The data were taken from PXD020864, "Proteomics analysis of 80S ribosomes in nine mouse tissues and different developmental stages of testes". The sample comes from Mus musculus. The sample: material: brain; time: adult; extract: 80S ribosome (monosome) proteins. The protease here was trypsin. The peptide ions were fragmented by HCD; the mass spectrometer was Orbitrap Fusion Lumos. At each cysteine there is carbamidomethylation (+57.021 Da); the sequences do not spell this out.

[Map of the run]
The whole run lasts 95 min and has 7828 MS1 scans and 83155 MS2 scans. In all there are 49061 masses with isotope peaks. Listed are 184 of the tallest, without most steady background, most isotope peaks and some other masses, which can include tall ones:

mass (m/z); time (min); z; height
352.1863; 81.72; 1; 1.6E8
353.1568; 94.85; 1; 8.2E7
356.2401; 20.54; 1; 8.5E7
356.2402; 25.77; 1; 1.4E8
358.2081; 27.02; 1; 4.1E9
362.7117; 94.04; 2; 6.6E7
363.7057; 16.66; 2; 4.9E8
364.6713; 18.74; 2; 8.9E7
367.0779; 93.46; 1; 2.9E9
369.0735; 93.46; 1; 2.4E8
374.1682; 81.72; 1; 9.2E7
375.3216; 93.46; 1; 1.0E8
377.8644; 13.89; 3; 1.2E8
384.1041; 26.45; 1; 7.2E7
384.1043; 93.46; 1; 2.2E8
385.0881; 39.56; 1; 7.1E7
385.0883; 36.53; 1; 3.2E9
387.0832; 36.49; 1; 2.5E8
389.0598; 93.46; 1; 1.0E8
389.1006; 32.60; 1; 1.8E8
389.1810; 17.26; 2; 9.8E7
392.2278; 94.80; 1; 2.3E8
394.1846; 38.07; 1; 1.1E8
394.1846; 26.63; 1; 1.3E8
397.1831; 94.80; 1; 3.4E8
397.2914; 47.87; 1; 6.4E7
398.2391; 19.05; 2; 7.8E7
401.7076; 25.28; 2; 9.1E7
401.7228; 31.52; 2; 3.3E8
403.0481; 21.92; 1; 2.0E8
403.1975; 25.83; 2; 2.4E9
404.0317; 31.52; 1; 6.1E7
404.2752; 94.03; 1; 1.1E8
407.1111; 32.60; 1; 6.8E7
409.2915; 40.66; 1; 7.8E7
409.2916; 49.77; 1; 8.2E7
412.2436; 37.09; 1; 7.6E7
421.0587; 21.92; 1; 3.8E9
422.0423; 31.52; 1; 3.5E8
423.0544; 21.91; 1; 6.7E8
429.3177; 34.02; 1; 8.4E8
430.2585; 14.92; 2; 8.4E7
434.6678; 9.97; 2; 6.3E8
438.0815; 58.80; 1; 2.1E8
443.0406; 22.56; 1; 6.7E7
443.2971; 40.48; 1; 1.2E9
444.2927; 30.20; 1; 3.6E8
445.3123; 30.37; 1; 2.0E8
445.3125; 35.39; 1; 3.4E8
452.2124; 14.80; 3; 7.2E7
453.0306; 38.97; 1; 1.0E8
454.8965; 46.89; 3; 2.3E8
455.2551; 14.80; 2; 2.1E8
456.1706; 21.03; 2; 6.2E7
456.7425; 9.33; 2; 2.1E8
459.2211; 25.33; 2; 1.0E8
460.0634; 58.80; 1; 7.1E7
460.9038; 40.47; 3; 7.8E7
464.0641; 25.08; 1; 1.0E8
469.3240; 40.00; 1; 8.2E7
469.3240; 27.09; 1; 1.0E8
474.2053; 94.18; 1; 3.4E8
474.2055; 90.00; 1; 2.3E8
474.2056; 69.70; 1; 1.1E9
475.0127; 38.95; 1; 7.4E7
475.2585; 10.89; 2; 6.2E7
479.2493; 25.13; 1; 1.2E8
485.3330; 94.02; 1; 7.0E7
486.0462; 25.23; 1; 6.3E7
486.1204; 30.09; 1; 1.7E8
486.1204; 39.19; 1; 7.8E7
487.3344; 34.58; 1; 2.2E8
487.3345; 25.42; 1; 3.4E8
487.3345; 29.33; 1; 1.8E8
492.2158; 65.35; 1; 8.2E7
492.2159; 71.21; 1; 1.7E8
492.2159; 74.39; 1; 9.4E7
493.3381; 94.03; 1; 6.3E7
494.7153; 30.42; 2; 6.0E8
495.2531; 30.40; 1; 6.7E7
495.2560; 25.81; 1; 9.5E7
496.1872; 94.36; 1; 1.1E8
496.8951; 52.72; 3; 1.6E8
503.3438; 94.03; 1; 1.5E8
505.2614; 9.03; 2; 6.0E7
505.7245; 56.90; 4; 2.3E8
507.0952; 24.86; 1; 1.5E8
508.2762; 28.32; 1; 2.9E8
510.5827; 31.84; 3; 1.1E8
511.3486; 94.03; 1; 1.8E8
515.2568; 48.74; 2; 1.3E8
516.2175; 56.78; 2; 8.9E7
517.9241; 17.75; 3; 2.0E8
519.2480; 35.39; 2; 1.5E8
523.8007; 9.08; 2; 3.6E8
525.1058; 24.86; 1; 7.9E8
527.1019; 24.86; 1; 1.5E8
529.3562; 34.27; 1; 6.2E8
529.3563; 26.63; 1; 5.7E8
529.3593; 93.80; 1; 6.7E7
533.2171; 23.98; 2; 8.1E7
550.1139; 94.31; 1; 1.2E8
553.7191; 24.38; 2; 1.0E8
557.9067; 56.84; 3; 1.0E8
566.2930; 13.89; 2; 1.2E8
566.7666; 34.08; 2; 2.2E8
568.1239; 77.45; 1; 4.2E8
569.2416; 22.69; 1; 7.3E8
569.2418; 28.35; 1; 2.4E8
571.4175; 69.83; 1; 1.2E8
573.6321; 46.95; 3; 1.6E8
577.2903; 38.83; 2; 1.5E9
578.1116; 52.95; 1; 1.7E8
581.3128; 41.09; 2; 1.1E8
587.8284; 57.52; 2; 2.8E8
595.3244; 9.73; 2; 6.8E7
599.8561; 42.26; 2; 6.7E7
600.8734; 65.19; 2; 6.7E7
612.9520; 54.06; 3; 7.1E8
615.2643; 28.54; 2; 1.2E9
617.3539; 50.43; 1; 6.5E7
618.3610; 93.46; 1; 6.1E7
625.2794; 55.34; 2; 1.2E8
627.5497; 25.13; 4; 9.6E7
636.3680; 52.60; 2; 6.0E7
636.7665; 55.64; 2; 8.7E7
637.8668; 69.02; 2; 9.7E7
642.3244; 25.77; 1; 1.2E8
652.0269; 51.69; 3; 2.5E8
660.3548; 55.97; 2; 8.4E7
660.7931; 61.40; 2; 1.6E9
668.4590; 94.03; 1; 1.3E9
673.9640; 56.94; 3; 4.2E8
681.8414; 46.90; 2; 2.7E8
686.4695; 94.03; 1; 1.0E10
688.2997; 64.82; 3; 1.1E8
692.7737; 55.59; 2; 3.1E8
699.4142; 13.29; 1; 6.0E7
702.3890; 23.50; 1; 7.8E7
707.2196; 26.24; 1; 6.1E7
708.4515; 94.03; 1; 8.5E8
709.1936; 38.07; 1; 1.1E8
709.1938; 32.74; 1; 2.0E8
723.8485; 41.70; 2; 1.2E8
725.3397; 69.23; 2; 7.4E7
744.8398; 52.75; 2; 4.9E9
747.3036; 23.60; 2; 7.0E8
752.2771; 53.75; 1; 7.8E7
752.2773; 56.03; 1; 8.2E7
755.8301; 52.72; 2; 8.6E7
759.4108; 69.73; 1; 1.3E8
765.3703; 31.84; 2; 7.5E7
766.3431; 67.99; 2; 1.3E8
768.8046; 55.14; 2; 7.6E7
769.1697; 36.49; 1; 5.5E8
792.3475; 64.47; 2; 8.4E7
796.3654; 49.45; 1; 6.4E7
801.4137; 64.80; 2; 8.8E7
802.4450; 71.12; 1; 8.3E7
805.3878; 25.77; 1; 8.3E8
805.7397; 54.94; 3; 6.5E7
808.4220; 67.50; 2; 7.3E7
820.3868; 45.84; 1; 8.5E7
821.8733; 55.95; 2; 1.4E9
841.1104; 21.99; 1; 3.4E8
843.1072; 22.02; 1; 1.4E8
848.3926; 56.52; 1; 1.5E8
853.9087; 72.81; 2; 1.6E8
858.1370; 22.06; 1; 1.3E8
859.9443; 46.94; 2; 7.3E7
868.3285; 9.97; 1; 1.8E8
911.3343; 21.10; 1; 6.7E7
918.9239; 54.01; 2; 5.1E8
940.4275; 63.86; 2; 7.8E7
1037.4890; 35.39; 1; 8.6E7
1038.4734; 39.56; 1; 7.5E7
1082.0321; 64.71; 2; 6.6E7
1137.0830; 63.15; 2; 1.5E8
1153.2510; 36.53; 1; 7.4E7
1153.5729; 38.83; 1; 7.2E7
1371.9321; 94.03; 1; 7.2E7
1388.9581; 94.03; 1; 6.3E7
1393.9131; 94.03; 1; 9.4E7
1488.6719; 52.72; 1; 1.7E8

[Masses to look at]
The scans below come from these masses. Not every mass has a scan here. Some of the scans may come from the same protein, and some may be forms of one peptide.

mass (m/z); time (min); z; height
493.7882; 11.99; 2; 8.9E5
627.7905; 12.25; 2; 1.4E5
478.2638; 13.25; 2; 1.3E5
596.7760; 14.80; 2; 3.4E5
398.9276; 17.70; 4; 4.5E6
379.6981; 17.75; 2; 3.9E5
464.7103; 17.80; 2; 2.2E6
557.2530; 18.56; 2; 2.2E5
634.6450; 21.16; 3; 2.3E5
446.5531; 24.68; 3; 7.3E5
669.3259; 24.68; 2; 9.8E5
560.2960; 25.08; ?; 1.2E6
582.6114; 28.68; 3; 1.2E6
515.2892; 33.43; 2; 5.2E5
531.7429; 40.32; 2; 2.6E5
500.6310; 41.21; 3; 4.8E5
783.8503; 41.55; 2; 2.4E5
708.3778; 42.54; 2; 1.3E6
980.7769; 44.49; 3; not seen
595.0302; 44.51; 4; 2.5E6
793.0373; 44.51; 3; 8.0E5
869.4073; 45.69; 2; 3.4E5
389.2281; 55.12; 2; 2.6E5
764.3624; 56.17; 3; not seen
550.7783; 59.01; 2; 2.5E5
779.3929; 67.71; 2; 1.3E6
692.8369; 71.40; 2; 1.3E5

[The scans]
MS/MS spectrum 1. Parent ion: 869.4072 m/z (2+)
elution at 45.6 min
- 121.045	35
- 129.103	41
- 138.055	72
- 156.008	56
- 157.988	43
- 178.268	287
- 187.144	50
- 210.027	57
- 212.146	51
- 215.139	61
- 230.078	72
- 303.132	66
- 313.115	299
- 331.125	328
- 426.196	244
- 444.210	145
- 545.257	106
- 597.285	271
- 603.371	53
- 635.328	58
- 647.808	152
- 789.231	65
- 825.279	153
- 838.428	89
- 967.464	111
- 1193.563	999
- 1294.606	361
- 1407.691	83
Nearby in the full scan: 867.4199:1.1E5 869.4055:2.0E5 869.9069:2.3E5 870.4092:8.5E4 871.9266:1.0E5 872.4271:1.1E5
Fragment ions: 838.428 -> y6 | 967.464 -> y7 | 1193.563 -> y9 | 597.285 -> y9++ | 1294.606 -> y10 | 647.808 -> y10++ | 1407.691 -> y11 | 230.078 -> b2 | 331.125 -> b3 | 444.210 -> b4 | 545.257 -> b5 | 129.103 -> y1-H2O | 313.115 -> b3-H2O | 426.196 -> b4-H2O | 303.132 -> a3 | 187.144 -> int TL-CO | 215.139 -> int TL
Call: (carb)-ADTLTPEECQQFKK - low
Protein: Septin-7 (Septin7, O55131), if the peptide is right

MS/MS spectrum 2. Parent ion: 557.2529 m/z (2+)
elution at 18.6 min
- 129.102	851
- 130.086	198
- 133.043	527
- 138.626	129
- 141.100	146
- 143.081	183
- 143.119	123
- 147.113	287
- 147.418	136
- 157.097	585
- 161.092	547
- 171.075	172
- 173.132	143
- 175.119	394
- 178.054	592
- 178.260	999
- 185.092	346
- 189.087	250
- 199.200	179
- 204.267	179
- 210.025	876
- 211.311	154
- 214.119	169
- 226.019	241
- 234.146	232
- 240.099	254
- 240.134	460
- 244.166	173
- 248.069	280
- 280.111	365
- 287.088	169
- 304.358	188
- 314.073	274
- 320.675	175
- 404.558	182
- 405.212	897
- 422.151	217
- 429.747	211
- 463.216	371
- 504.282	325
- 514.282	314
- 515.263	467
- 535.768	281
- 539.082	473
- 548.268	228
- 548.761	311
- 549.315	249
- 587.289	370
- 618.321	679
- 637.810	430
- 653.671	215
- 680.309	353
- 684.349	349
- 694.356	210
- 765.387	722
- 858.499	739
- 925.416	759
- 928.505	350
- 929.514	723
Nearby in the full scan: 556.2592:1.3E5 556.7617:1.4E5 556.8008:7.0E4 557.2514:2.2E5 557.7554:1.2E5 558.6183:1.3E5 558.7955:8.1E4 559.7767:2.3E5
Fragment ions: 147.113 -> y1 | 234.146 -> y2 | 405.212 -> y4 | 504.282 -> y5 | 618.321 -> y6 | 765.387 -> y7 | 925.416 -> y8 | 463.216 -> y8++ | 189.087 -> b2 | 129.102 -> y1-H2O | 130.086 -> y1-NH3 | 171.075 -> b2-H2O | 161.092 -> a2 | 422.151 -> int CFN | 133.043 -> immonium C(cam)
Call: TSCFNVGNSK - very high
Protein: Endosome/lysosome-associated apoptosis and autophagy regulator family member 2 (Elapor2, Q3UZV7)

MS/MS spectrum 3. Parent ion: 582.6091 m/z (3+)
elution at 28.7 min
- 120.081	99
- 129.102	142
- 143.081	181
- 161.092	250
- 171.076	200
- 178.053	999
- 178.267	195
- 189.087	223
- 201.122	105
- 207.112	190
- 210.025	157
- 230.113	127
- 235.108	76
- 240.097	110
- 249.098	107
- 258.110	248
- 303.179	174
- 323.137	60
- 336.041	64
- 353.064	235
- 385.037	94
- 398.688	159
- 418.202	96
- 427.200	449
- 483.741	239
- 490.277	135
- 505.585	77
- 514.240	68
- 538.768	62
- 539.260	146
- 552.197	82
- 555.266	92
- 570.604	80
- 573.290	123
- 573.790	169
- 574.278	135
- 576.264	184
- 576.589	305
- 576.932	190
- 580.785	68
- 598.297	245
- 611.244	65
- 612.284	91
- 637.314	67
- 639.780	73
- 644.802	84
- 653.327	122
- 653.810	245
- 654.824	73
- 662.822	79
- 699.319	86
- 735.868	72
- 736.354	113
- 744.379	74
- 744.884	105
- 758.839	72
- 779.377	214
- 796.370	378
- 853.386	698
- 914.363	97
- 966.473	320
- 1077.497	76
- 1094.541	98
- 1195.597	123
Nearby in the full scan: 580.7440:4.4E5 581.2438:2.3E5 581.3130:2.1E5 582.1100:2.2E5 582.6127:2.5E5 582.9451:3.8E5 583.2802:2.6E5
Fragment ions: 303.179 -> y3 | 418.202 -> y4 | 555.266 -> y5 | 612.284 -> y6 | 699.319 -> y7 | 796.370 -> y8 | 398.688 -> y8++ | 853.386 -> y9 | 427.200 -> y9++ | 966.473 -> y10 | 483.741 -> y10++ | 1094.541 -> y11 | 1195.597 -> y12 | 598.297 -> y12++ | 735.868 -> y14++ | 779.377 -> y15++ | 189.087 -> b2 | 1077.497 -> y11-NH3 | 538.768 -> y11-H2O++ | 539.260 -> y11-NH3++ | 653.327 -> y13-H2O++ | 653.810 -> y13-NH3++ | 171.076 -> b2-H2O | 258.110 -> b3-H2O | 161.092 -> a2 | 576.932 -> prec-NH3+++ | 207.112 -> int SF-CO | 230.113 -> int QT | 235.108 -> int SF | 120.081 -> immonium F
Call: STSFQTQLGPSGHDAGR - very high
Protein: BTB/POZ domain-containing protein 17 (Btbd17, Q9DB72)

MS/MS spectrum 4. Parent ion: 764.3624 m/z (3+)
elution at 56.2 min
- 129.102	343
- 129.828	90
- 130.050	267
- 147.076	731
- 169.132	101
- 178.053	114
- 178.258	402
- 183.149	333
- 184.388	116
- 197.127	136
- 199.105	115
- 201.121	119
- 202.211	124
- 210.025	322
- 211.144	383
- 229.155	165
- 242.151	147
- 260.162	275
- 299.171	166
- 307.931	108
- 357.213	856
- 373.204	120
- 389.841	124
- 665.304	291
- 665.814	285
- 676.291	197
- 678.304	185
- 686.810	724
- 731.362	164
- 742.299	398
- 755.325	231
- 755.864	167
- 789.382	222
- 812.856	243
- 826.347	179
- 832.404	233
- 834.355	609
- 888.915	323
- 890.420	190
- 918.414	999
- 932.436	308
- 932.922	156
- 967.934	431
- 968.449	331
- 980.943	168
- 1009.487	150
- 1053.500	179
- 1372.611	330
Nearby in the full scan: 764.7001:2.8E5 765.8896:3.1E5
Fragment ions: -
Call: none found

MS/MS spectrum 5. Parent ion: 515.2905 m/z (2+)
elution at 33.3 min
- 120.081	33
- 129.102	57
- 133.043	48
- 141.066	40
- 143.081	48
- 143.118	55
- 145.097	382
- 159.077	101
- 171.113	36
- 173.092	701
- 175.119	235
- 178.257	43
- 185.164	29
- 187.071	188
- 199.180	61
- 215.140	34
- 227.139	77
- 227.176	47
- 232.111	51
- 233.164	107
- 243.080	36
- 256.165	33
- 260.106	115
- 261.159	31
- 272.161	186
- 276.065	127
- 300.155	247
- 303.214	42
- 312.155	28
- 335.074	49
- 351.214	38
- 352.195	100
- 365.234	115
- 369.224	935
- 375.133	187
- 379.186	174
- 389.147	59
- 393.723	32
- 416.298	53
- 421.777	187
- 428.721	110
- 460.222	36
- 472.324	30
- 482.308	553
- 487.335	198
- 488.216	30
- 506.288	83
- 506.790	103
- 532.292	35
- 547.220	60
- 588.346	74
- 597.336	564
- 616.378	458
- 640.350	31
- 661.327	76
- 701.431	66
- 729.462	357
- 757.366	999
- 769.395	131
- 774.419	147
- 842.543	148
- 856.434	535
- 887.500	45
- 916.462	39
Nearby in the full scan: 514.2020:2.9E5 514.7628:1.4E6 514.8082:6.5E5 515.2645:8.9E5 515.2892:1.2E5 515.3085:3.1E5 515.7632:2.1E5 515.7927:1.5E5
Fragment ions: 532.292 -> y4 | 661.327 -> y5 | 774.419 -> y6 | 887.500 -> y7 | 143.081 -> b1 | 256.165 -> b2 | 129.102 -> y1-H2O | 227.139 -> y2-NH3 | 769.395 -> b6-NH3 | 506.288 -> prec-H2O++ | 133.043 -> immonium C(cam) | 506.790 -> prec-H2O++ isotope
Call: (carb)-VIIECKPK - very low; NWIEALRK - very low
Protein: Contactin-1 (Cntn1, P12960), if the peptide is right

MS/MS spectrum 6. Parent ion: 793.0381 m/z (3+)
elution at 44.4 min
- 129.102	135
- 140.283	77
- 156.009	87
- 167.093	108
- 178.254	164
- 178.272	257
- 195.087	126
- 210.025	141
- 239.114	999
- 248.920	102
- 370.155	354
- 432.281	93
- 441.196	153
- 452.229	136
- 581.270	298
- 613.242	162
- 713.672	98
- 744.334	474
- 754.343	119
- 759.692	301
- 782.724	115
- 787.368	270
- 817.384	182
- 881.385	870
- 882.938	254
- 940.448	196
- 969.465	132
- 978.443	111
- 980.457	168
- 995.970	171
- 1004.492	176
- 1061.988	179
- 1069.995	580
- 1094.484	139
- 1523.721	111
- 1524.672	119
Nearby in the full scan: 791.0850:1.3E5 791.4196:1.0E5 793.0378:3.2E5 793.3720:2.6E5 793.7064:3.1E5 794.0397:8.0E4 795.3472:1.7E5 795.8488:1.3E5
Fragment ions: 452.229 -> y3 | 581.270 -> y4 | 744.334 -> y5 | 881.385 -> y6 | 441.196 -> y6++ | 980.457 -> y7 | 1094.484 -> y8 | 882.938 -> y14++ | 940.448 -> y15++ | 1004.492 -> y16++ | 1069.995 -> y17++ | 713.672 -> y17+++ | 239.114 -> b2 | 370.155 -> b3 | 613.242 -> b5 | 817.384 -> b14++ | 995.970 -> y16-NH3++ | 787.368 -> prec-NH3+++
Call: THMQDLKDVTNNVHYENYR - very high
Protein: Septin-7 (Septin7, O55131)

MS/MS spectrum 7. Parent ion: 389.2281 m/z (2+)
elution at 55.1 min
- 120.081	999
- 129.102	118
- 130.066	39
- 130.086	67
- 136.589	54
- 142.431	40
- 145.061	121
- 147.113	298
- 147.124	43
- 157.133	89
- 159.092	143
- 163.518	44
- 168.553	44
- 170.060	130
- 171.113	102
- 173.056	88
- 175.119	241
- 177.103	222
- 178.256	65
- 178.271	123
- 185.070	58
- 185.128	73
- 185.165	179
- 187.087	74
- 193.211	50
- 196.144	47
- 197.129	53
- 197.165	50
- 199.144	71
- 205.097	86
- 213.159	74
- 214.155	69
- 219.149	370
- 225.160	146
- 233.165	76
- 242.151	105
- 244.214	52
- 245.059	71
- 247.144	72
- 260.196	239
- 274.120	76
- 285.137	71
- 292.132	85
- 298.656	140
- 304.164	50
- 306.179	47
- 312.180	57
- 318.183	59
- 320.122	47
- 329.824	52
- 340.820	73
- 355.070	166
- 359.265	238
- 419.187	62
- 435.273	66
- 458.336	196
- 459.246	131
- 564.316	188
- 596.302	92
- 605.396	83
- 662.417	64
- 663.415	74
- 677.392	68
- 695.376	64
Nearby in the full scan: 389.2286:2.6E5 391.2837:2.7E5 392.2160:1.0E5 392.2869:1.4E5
Fragment ions: 147.113 -> y1 | 260.196 -> y2 | 359.265 -> y3 | 605.396 -> y5 | 662.417 -> y6 | 173.056 -> b2 | 419.187 -> b4 | 129.102 -> y1-H2O | 130.086 -> y1-NH3 | 145.061 -> a2 | 304.164 -> int GVF | 120.081 -> immonium F
Call: DGVFVLK - high
Protein: Immunoglobulin superfamily member 3 (Igsf3, Q6ZQA6)

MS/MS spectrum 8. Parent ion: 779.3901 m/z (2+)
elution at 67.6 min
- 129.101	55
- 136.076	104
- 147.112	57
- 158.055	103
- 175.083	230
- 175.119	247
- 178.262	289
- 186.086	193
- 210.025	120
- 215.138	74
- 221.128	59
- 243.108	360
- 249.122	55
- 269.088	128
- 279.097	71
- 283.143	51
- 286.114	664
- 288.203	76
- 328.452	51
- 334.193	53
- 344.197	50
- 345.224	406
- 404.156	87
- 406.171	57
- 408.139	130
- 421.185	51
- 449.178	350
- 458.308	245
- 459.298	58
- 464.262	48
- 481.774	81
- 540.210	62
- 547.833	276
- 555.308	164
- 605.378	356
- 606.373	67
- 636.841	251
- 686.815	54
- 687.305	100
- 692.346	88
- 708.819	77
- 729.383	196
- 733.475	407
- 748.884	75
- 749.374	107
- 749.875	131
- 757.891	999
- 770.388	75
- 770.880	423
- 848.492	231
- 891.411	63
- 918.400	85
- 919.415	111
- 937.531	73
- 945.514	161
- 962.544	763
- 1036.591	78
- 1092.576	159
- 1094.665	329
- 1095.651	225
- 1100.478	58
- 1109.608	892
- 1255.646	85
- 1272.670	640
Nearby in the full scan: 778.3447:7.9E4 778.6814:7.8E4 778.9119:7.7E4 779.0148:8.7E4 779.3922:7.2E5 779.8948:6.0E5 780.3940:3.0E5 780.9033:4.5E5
Fragment ions: 175.119 -> y1 | 288.203 -> y2 | 345.224 -> y3 | 458.308 -> y4 | 605.378 -> y5 | 733.475 -> y6 | 848.492 -> y7 | 962.544 -> y8 | 481.774 -> y8++ | 1109.608 -> y9 | 555.308 -> y9++ | 1272.670 -> y10 | 636.841 -> y10++ | 729.383 -> y12++ | 158.055 -> b2 | 286.114 -> b3 | 449.178 -> b4 | 1100.478 -> b9 | 692.346 -> b12++ | 945.514 -> y8-NH3 | 1092.576 -> y9-NH3 | 1255.646 -> y10-NH3 | 269.088 -> b3-NH3 | 421.185 -> a4 | 770.388 -> prec-H2O++ | 770.880 -> prec-NH3++ | 186.086 -> int GQ | 540.210 -> int YFND | 136.076 -> immonium Y
Call: (carb)-GGQYFNDKFIGLR - high
Protein: Synaptic vesicle glycoprotein 2A (Sv2a, Q9JIS5)

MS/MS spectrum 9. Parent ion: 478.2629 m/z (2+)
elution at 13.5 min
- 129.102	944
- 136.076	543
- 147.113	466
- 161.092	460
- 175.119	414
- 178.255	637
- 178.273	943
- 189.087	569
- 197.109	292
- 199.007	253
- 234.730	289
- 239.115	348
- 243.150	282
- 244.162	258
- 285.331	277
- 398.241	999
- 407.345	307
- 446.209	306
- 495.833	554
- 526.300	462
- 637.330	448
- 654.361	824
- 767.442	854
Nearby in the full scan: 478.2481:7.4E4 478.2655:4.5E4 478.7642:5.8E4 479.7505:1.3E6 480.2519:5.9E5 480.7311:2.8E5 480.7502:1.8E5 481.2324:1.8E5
Fragment ions: 147.113 -> y1 | 244.162 -> y2 | 398.241 -> y4 | 526.300 -> y5 | 654.361 -> y6 | 767.442 -> y7 | 189.087 -> b2 | 129.102 -> y1-H2O | 637.330 -> b6-H2O | 161.092 -> a2
Call: TSLQQPGPK - very high
Protein: Protein piccolo (Pclo, Q9QYX7)

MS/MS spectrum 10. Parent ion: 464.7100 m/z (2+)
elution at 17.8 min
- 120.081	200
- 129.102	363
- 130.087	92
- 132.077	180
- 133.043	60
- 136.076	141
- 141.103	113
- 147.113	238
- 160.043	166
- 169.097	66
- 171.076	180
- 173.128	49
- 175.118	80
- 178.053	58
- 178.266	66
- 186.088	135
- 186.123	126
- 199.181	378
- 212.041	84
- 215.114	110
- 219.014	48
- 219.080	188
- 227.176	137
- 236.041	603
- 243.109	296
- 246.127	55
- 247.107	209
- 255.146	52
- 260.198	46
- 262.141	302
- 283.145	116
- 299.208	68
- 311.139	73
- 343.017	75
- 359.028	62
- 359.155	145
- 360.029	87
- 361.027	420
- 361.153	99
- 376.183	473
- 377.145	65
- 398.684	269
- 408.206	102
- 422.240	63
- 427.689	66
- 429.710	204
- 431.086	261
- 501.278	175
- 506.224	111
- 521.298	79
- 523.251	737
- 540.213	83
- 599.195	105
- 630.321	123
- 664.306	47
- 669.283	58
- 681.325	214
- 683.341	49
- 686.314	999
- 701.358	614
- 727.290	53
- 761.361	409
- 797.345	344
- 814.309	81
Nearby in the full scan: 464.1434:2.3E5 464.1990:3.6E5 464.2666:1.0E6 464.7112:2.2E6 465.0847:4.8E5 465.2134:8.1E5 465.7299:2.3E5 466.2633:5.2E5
Fragment ions: 147.113 -> y1 | 262.141 -> y2 | 376.183 -> y3 | 523.251 -> y4 | 686.314 -> y5 | 243.109 -> b3 | 129.102 -> y1-H2O | 130.087 -> y1-NH3 | 359.155 -> y3-NH3 | 506.224 -> y4-NH3 | 669.283 -> y5-NH3 | 797.345 -> y6-NH3 | 398.684 -> y6-H2O++ | 427.689 -> y7-NH3++ | 215.114 -> a3 | 377.145 -> int FND | 540.213 -> int YFND | 120.081 -> immonium F | 136.076 -> immonium Y
Call: GGQYFNDK - very high
Protein: Synaptic vesicle glycoprotein 2A (Sv2a, Q9JIS5)

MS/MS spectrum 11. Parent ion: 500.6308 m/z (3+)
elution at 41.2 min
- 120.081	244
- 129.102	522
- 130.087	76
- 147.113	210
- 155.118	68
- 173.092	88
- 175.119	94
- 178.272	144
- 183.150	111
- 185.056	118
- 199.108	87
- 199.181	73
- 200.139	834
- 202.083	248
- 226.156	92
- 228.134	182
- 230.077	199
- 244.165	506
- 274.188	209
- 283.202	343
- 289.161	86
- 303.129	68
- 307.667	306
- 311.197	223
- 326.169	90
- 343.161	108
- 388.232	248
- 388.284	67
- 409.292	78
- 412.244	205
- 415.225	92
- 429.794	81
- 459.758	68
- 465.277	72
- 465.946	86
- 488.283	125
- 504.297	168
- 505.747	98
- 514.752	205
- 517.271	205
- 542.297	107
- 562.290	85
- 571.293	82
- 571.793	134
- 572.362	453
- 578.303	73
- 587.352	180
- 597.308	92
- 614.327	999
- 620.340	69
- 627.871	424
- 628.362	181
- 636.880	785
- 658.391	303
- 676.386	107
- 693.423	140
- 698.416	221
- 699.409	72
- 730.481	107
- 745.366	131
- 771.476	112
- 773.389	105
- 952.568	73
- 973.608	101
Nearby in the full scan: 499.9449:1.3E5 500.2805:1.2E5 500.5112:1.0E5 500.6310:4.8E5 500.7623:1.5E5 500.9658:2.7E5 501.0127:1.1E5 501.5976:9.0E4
Fragment ions: 147.113 -> y1 | 730.481 -> y6 | 429.794 -> y7++ | 973.608 -> y8 | 572.362 -> y10++ | 636.880 -> y11++ | 693.423 -> y12++ | 228.134 -> b2 | 129.102 -> y1-H2O | 130.087 -> y1-NH3 | 627.871 -> y11-H2O++ | 628.362 -> y11-NH3++ | 200.139 -> a2
Call: NIEGIDKLTQLKK - very high
Protein: Protein phosphatase 1 regulatory subunit 7 (Ppp1r7, Q3UM45)
Likely co-fragmented peptide: NDLAVVDVR (2+), giving 175.119 -> y1 | 230.077 -> b2 | 274.188 -> y2 | 343.161 -> b3 | 488.283 -> y4 | 587.352 -> y5 | 658.391 -> y6 | 771.476 -> y7

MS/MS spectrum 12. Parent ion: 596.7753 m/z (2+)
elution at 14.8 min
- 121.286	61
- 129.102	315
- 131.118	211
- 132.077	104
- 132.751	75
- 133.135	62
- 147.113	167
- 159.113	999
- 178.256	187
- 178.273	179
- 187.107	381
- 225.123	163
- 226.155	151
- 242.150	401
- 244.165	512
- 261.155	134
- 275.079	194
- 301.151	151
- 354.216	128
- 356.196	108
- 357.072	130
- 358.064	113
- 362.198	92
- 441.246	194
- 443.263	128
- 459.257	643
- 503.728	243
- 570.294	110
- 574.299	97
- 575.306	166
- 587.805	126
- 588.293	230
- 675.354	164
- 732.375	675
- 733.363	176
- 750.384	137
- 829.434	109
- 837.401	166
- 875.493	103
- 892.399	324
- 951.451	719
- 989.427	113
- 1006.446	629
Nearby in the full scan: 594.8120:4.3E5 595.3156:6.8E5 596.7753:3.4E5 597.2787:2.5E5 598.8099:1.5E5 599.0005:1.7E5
Fragment ions: 147.113 -> y1 | 244.165 -> y2 | 443.263 -> y4 | 574.299 -> y5 | 675.354 -> y6 | 732.375 -> y7 | 892.399 -> y8 | 1006.446 -> y9 | 503.728 -> y9++ | 187.107 -> b2 | 301.151 -> b3 | 129.102 -> y1-H2O | 226.155 -> y2-H2O | 354.216 -> y3-H2O | 989.427 -> y9-NH3 | 159.113 -> a2 | 275.079 -> int NC
Call: SVNCGTMAQPK - very high
Protein: Septin-7 (Septin7, O55131)

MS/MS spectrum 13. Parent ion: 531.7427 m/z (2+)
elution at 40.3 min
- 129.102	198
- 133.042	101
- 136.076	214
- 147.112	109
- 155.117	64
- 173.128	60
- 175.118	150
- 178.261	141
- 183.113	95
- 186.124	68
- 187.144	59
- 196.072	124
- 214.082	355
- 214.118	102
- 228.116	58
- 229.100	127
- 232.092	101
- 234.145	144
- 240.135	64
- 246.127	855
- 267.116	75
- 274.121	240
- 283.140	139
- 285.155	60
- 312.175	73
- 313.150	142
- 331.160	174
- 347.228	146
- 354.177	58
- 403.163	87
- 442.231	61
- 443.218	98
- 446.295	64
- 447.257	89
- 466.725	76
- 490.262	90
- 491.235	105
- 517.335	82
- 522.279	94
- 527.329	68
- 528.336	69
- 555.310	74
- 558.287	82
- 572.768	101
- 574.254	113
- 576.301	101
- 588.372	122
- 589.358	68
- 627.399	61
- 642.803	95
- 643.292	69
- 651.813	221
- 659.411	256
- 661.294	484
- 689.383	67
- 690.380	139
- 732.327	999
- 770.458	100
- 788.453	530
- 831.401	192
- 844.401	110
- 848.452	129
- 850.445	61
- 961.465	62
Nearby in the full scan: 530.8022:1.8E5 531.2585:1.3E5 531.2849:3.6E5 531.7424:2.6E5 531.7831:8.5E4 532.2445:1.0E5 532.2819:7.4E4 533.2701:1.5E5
Fragment ions: 175.118 -> y1 | 312.175 -> y2 | 443.218 -> y3 | 574.254 -> y4 | 661.294 -> y5 | 732.327 -> y6 | 831.401 -> y7 | 466.725 -> y8++ | 232.092 -> b2 | 331.160 -> b3 | 214.082 -> b2-H2O | 313.150 -> b3-H2O
Call: (carb)-STVASMMHR - high
Protein: Calcium/calmodulin-dependent protein kinase type II subunit beta (Camk2b, P28652) (or a close relative)

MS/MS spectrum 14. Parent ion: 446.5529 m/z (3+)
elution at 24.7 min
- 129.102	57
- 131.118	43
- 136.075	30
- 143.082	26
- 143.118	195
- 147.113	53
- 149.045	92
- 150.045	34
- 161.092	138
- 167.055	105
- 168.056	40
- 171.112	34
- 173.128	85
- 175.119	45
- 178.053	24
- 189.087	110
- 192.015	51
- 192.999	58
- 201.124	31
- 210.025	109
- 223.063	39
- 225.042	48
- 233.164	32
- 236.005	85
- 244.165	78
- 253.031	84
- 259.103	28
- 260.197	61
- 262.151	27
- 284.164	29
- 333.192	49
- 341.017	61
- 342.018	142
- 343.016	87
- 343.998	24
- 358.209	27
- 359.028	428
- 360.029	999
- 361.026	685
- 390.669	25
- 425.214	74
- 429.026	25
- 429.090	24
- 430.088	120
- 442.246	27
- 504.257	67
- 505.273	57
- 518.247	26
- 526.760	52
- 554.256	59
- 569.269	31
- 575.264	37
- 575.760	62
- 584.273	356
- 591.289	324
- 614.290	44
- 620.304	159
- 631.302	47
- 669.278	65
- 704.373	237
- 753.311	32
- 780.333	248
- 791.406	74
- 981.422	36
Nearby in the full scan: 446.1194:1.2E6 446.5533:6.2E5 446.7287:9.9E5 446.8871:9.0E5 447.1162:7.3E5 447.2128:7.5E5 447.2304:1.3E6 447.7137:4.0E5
Fragment ions: 175.119 -> y1 | 262.151 -> y2 | 425.214 -> y3 | 554.256 -> y4 | 669.278 -> y5 | 526.760 -> y8++ | 584.273 -> y9++ | 171.112 -> b2 | 518.247 -> y8-NH3++ | 575.264 -> y9-H2O++ | 575.760 -> y9-NH3++ | 143.118 -> a2 | 136.075 -> immonium Y
Call: GLDRVQDEYSR - very high
Protein: Synaptic vesicle glycoprotein 2A (Sv2a, Q9JIS5)
Likely co-fragmented peptide: LCDFNPK (2+), giving 147.113 -> y1 | 244.165 -> y2 | 358.209 -> y3 | 505.273 -> y4 | 620.304 -> y5 | 780.333 -> y6

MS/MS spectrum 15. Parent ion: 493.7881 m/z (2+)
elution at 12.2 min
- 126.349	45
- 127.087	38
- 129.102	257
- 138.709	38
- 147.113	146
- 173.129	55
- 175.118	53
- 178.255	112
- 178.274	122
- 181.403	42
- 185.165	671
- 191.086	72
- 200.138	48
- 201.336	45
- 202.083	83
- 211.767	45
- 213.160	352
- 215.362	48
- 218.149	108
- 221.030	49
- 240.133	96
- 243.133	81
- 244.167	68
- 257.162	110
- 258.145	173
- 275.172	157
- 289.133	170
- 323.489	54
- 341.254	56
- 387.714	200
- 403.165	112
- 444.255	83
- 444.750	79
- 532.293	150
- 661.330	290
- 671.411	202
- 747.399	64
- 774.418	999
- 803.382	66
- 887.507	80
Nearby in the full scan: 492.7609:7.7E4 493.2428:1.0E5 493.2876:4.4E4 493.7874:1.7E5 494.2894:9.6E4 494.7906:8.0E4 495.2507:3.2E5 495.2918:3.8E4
Fragment ions: 147.113 -> y1 | 244.167 -> y2 | 532.293 -> y4 | 661.330 -> y5 | 774.418 -> y6 | 387.714 -> y6++ | 887.507 -> y7 | 444.255 -> y7++ | 213.160 -> b2 | 129.102 -> y1-H2O | 185.165 -> a2 | 243.133 -> int IE | 289.133 -> int CK | 403.165 -> int IEC
Call: VIIECKPK - very high
Protein: Contactin-1 (Cntn1, P12960)

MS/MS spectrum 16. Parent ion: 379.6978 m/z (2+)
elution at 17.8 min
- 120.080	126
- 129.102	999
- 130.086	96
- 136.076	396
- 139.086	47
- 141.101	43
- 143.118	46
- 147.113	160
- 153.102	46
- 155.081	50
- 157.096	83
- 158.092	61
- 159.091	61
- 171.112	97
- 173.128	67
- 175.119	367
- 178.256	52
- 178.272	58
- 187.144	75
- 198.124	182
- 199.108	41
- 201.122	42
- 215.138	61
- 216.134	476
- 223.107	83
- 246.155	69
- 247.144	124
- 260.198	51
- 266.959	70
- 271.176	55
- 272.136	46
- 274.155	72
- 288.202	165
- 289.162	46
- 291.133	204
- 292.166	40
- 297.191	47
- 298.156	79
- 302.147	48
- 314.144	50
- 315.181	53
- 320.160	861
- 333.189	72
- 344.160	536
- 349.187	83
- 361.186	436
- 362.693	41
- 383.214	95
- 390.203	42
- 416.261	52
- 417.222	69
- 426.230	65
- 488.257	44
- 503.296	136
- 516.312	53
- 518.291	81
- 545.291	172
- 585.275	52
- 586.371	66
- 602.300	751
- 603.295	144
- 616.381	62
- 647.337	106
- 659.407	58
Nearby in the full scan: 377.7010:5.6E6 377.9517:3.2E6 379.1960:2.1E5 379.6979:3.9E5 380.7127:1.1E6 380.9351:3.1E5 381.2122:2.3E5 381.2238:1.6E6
Fragment ions: 175.119 -> y1 | 289.162 -> y2 | 417.222 -> y3 | 488.257 -> y4 | 602.300 -> y6 | 157.096 -> b1 | 158.092 -> y1-NH3 | 272.136 -> y2-NH3 | 585.275 -> y6-NH3 | 129.102 -> a1 | 314.144 -> int AQN
Call: (carb)-IGGAQNR - high
Protein: Macrophage migration inhibitory factor (Mif, P34884)

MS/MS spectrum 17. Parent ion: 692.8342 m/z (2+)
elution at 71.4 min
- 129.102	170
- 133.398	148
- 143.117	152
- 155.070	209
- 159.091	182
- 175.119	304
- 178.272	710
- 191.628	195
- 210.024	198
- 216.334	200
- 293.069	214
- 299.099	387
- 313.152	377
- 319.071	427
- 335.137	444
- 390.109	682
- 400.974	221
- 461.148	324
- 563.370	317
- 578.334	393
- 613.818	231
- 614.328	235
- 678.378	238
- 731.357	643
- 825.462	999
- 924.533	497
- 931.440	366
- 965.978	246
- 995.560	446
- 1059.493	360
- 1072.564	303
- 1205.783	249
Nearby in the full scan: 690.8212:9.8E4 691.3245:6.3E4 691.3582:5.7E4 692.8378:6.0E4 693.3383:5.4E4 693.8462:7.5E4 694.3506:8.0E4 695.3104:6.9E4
Fragment ions: 175.119 -> y1 | 563.370 -> y4 | 825.462 -> y6 | 924.533 -> y7 | 995.560 -> y8 | 613.818 -> y10++ | 319.071 -> b2 | 390.109 -> b3 | 461.148 -> b4
Call: (carb)-DCAAVFDKFIR - moderate
Protein: BTB/POZ domain-containing protein 17 (Btbd17, Q9DB72), if the peptide is right

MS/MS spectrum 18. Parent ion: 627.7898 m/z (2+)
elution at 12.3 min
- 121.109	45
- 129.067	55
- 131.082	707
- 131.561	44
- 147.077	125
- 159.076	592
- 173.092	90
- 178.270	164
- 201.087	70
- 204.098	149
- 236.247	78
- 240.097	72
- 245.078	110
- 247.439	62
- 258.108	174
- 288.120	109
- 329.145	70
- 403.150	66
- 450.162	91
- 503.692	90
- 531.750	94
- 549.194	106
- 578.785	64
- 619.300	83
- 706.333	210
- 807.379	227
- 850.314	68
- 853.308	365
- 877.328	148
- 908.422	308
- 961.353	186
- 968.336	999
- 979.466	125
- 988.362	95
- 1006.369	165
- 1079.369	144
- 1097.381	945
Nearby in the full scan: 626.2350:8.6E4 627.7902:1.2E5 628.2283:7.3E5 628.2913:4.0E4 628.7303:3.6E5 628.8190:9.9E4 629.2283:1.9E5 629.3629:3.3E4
Fragment ions: 619.300 -> y5 | 706.333 -> y6 | 807.379 -> y7 | 908.422 -> y8 | 979.466 -> y9 | 531.750 -> y10-H2O++ | 258.108 -> b3-H2O | 329.145 -> b4-H2O | 147.077 -> a2
Call: SSTATTSCINGR - high
Protein: Endosome/lysosome-associated apoptosis and autophagy regulator family member 2 (Elapor2, Q3UZV7)

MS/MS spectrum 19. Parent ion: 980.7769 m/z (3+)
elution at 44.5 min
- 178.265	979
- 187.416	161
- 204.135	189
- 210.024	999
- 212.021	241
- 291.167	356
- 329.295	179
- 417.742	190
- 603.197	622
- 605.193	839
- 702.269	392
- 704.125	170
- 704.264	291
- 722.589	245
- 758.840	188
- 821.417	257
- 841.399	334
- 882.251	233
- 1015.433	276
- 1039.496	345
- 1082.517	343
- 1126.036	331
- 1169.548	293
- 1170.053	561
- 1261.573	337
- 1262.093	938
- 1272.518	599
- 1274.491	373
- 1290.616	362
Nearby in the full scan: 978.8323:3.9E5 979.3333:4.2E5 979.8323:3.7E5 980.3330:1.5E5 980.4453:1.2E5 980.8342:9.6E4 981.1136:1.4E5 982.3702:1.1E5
Fragment ions: 821.417 -> y13++ | 1082.517 -> y19++ | 1126.036 -> y20++ | 1169.548 -> y21++ | 1261.573 -> y23++ | 1170.053 -> y21++ isotope
Call: ASDSGPSSSSSSSSSPPRTPFPYITCHR isolated at M+1 - low
Protein: Drebrin (Dbn1, Q9QXS6), if the peptide is right

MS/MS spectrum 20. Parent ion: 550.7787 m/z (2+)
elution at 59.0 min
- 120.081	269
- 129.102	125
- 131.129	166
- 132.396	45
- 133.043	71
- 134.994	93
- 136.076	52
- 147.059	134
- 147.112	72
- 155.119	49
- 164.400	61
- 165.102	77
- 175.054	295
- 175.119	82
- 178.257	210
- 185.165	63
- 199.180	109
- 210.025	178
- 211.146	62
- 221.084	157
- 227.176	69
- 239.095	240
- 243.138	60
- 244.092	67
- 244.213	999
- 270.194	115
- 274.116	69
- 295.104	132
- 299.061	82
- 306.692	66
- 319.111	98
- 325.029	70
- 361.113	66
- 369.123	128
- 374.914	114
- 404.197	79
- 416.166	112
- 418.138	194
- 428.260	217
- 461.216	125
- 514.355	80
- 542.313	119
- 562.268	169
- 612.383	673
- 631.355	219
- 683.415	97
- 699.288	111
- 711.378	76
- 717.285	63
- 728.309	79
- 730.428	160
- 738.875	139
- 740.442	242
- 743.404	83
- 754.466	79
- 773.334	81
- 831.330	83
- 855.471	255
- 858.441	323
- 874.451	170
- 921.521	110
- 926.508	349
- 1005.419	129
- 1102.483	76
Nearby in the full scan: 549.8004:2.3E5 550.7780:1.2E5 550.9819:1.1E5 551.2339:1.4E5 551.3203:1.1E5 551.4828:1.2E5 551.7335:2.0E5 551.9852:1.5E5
Fragment ions: 175.119 -> y1 | 612.383 -> y6 | 306.692 -> y6++ | 683.415 -> y7 | 740.442 -> y8 | 855.471 -> y9 | 926.508 -> y10 | 175.054 -> b1 | 361.113 -> b3 | 418.138 -> b4 | 147.059 -> a1 | 244.092 -> int ADG
Call: (carb)-MADGAPLAGVR - high
Protein: Synaptic vesicle glycoprotein 2A (Sv2a, Q9JIS5)

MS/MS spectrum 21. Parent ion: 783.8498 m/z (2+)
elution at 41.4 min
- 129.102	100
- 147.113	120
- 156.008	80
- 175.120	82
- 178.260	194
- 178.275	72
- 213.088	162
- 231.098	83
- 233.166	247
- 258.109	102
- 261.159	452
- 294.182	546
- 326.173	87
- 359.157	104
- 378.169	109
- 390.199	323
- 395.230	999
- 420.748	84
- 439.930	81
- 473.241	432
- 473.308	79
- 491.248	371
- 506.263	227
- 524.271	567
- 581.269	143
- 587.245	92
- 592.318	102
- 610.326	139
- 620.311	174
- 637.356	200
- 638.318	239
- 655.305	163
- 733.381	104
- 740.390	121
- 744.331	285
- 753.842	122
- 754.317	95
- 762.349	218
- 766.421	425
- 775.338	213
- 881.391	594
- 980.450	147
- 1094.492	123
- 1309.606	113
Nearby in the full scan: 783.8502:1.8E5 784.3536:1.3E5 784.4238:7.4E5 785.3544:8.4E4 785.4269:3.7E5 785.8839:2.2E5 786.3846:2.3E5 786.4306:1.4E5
Against scan 6, the neutral mass is about 810.41 Da lighter. The peaks in common include scan 6's y4, y5, y6, y7 and y8.
Fragment ions: 175.120 -> y1 | 581.269 -> y4 | 744.331 -> y5 | 881.391 -> y6 | 980.450 -> y7 | 1094.492 -> y8 | 1309.606 -> y10 | 655.305 -> y10++ | 258.109 -> b2 | 359.157 -> b3 | 587.245 -> b5 | 775.338 -> prec-NH3++
Call: (carb)-DVTNNVHYENYR - moderate
Protein: Septin-7 (Septin7, O55131), if the peptide is right

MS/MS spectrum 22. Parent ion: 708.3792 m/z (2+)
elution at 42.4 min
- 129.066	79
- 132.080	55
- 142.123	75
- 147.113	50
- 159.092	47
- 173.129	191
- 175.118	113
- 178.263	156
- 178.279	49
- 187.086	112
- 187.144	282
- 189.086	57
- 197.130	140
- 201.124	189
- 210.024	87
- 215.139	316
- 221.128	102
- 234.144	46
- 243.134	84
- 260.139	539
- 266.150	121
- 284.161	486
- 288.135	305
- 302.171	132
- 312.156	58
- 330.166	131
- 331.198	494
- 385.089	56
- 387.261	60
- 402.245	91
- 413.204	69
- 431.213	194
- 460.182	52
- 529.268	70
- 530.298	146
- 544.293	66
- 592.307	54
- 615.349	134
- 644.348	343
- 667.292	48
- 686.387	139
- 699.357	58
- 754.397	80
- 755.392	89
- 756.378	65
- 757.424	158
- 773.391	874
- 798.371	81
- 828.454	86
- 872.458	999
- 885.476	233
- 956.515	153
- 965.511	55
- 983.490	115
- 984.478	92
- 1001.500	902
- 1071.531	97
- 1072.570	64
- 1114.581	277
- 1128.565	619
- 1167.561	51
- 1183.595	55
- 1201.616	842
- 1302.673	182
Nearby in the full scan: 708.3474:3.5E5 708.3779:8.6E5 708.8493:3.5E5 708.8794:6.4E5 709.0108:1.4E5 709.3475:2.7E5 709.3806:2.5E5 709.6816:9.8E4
Fragment ions: 175.118 -> y1 | 402.245 -> y3 | 530.298 -> y4 | 644.348 -> y5 | 773.391 -> y6 | 872.458 -> y7 | 1001.500 -> y8 | 1114.581 -> y9 | 1201.616 -> y10 | 1302.673 -> y11 | 215.139 -> b2 | 302.171 -> b3 | 544.293 -> b5 | 1128.565 -> b10 | 983.490 -> y8-H2O | 984.478 -> y8-NH3 | 1183.595 -> y10-H2O | 592.307 -> y10-H2O++ | 197.130 -> b2-H2O | 284.161 -> b3-H2O | 754.397 -> b7-H2O | 187.144 -> a2 | 173.129 -> int SL-CO | 189.086 -> int TS | 201.124 -> int SL | 243.134 -> int LE | 312.156 -> int SLE-H2O | 330.166 -> int SLE | 431.213 -> int TSLE
Call: ITSLEVENQNLR - very high
Protein: Isoform 3 of Elongation factor 1-delta (Eef1d, P57776-3) (or a close relative)
Likely co-fragmented peptide: TWGDAGAAAGGGIPSK (2+), giving 147.113 -> y1 | 234.144 -> y2 | 288.135 -> b2 | 331.198 -> y3 | 460.182 -> b4 | 615.349 -> y7 | 686.387 -> y8 | 757.424 -> y9 | 828.454 -> y10 | 885.476 -> y11 | 956.515 -> y12

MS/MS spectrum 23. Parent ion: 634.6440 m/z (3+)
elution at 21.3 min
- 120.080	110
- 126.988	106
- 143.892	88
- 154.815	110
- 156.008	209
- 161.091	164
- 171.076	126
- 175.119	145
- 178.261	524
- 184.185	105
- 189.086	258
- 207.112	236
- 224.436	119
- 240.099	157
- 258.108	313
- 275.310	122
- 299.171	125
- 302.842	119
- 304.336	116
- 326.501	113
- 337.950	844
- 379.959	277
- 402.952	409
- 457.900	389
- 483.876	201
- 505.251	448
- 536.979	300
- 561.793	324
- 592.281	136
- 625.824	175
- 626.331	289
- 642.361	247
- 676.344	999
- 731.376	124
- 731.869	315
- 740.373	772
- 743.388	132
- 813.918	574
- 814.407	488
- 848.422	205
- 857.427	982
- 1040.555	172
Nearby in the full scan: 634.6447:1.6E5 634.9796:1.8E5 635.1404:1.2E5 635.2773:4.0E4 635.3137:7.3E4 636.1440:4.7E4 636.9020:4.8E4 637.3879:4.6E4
Against scan 3, this peptide measures about 156.10 Da heavier. The peaks in common include that scan's b2. Moved by the same mass, divided by the ion's charge: scan 3's y9++ to 505.251 (y10++ here), y10++ to 561.793 (y11++ here), y12++ to 676.344 (y13++ here), y14++ to 813.918 (y15++ here), y15++ to 857.427 (y16++ here).
Fragment ions: 175.119 -> y1 | 505.251 -> y10++ | 561.793 -> y11++ | 625.824 -> y12++ | 676.344 -> y13++ | 740.373 -> y14++ | 813.918 -> y15++ | 857.427 -> y16++ | 189.086 -> b2 | 731.376 -> y14-H2O++ | 731.869 -> y14-NH3++ | 848.422 -> y16-H2O++ | 171.076 -> b2-H2O | 258.108 -> b3-H2O | 161.091 -> a2 | 299.171 -> int QLG | 120.080 -> immonium F
Call: STSFQTQLGPSGHDAGRR - high
Protein: BTB/POZ domain-containing protein 17 (Btbd17, Q9DB72)

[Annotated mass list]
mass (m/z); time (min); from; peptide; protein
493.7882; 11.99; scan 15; VIIECKPK; Cntn1
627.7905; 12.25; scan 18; SSTATTSCINGR; Elapor2
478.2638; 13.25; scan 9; TSLQQPGPK; Pclo
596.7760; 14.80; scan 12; SVNCGTMAQPK; Septin7
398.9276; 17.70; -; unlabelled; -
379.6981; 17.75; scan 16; (carb)-IGGAQNR; Mif
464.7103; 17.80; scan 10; GGQYFNDK; Sv2a
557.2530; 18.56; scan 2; TSCFNVGNSK; Elapor2
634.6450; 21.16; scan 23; STSFQTQLGPSGHDAGRR; Btbd17
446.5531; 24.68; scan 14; GLDRVQDEYSR; Sv2a
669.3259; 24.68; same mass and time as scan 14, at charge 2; GLDRVQDEYSR; Sv2a
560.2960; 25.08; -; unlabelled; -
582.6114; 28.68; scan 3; STSFQTQLGPSGHDAGR; Btbd17
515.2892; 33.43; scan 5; (carb)-VIIECKPK (only a guess); Cntn1, if the peptide is right
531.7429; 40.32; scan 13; (carb)-STVASMMHR; Camk2b (or a close relative)
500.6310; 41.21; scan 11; NIEGIDKLTQLKK; Ppp1r7
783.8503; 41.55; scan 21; (carb)-DVTNNVHYENYR (uncertain); Septin7, if the peptide is right
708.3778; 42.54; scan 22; ITSLEVENQNLR; Eef1d (or a close relative)
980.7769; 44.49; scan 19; ASDSGPSSSSSSSSSPPRTPFPYITCHR isolated at M+1 (uncertain); Dbn1, if the peptide is right
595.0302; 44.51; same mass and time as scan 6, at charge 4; THMQDLKDVTNNVHYENYR; Septin7
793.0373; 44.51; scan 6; THMQDLKDVTNNVHYENYR; Septin7
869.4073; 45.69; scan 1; (carb)-ADTLTPEECQQFKK (only a guess); Septin7, if the peptide is right
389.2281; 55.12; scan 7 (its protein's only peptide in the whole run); DGVFVLK; Igsf3 (rests on one peptide)
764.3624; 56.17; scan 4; unlabelled; -
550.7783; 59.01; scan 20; (carb)-MADGAPLAGVR; Sv2a
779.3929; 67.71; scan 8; (carb)-GGQYFNDKFIGLR; Sv2a
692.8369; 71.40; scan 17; (carb)-DCAAVFDKFIR (uncertain); Btbd17, if the peptide is right

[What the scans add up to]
- Scans 2 and 18: 2 peptides of Endosome/lysosome-associated apoptosis and autophagy regulator family member 2 (Elapor2, Q3UZV7). These scans cover residues 451-460 and 819-830 of its 1028 residues.
- Scans 3 and 23: 2 peptides of BTB/POZ domain-containing protein 17 (Btbd17, Q9DB72). These scans cover residues 336-353 of its 478 residues. Scan 17 may belong here too.
- Scans 6 and 12: 2 peptides of Septin-7 (Septin7, O55131). These scans cover residues 14-24 and 291-309 of its 436 residues. Scans 1 and 21 may belong here too.
- Scans 8, 10, 14 and 20: 4 peptides of Synaptic vesicle glycoprotein 2A (Sv2a, Q9JIS5). These scans cover residues 33-43, 113-123 and 508-520 of its 742 residues.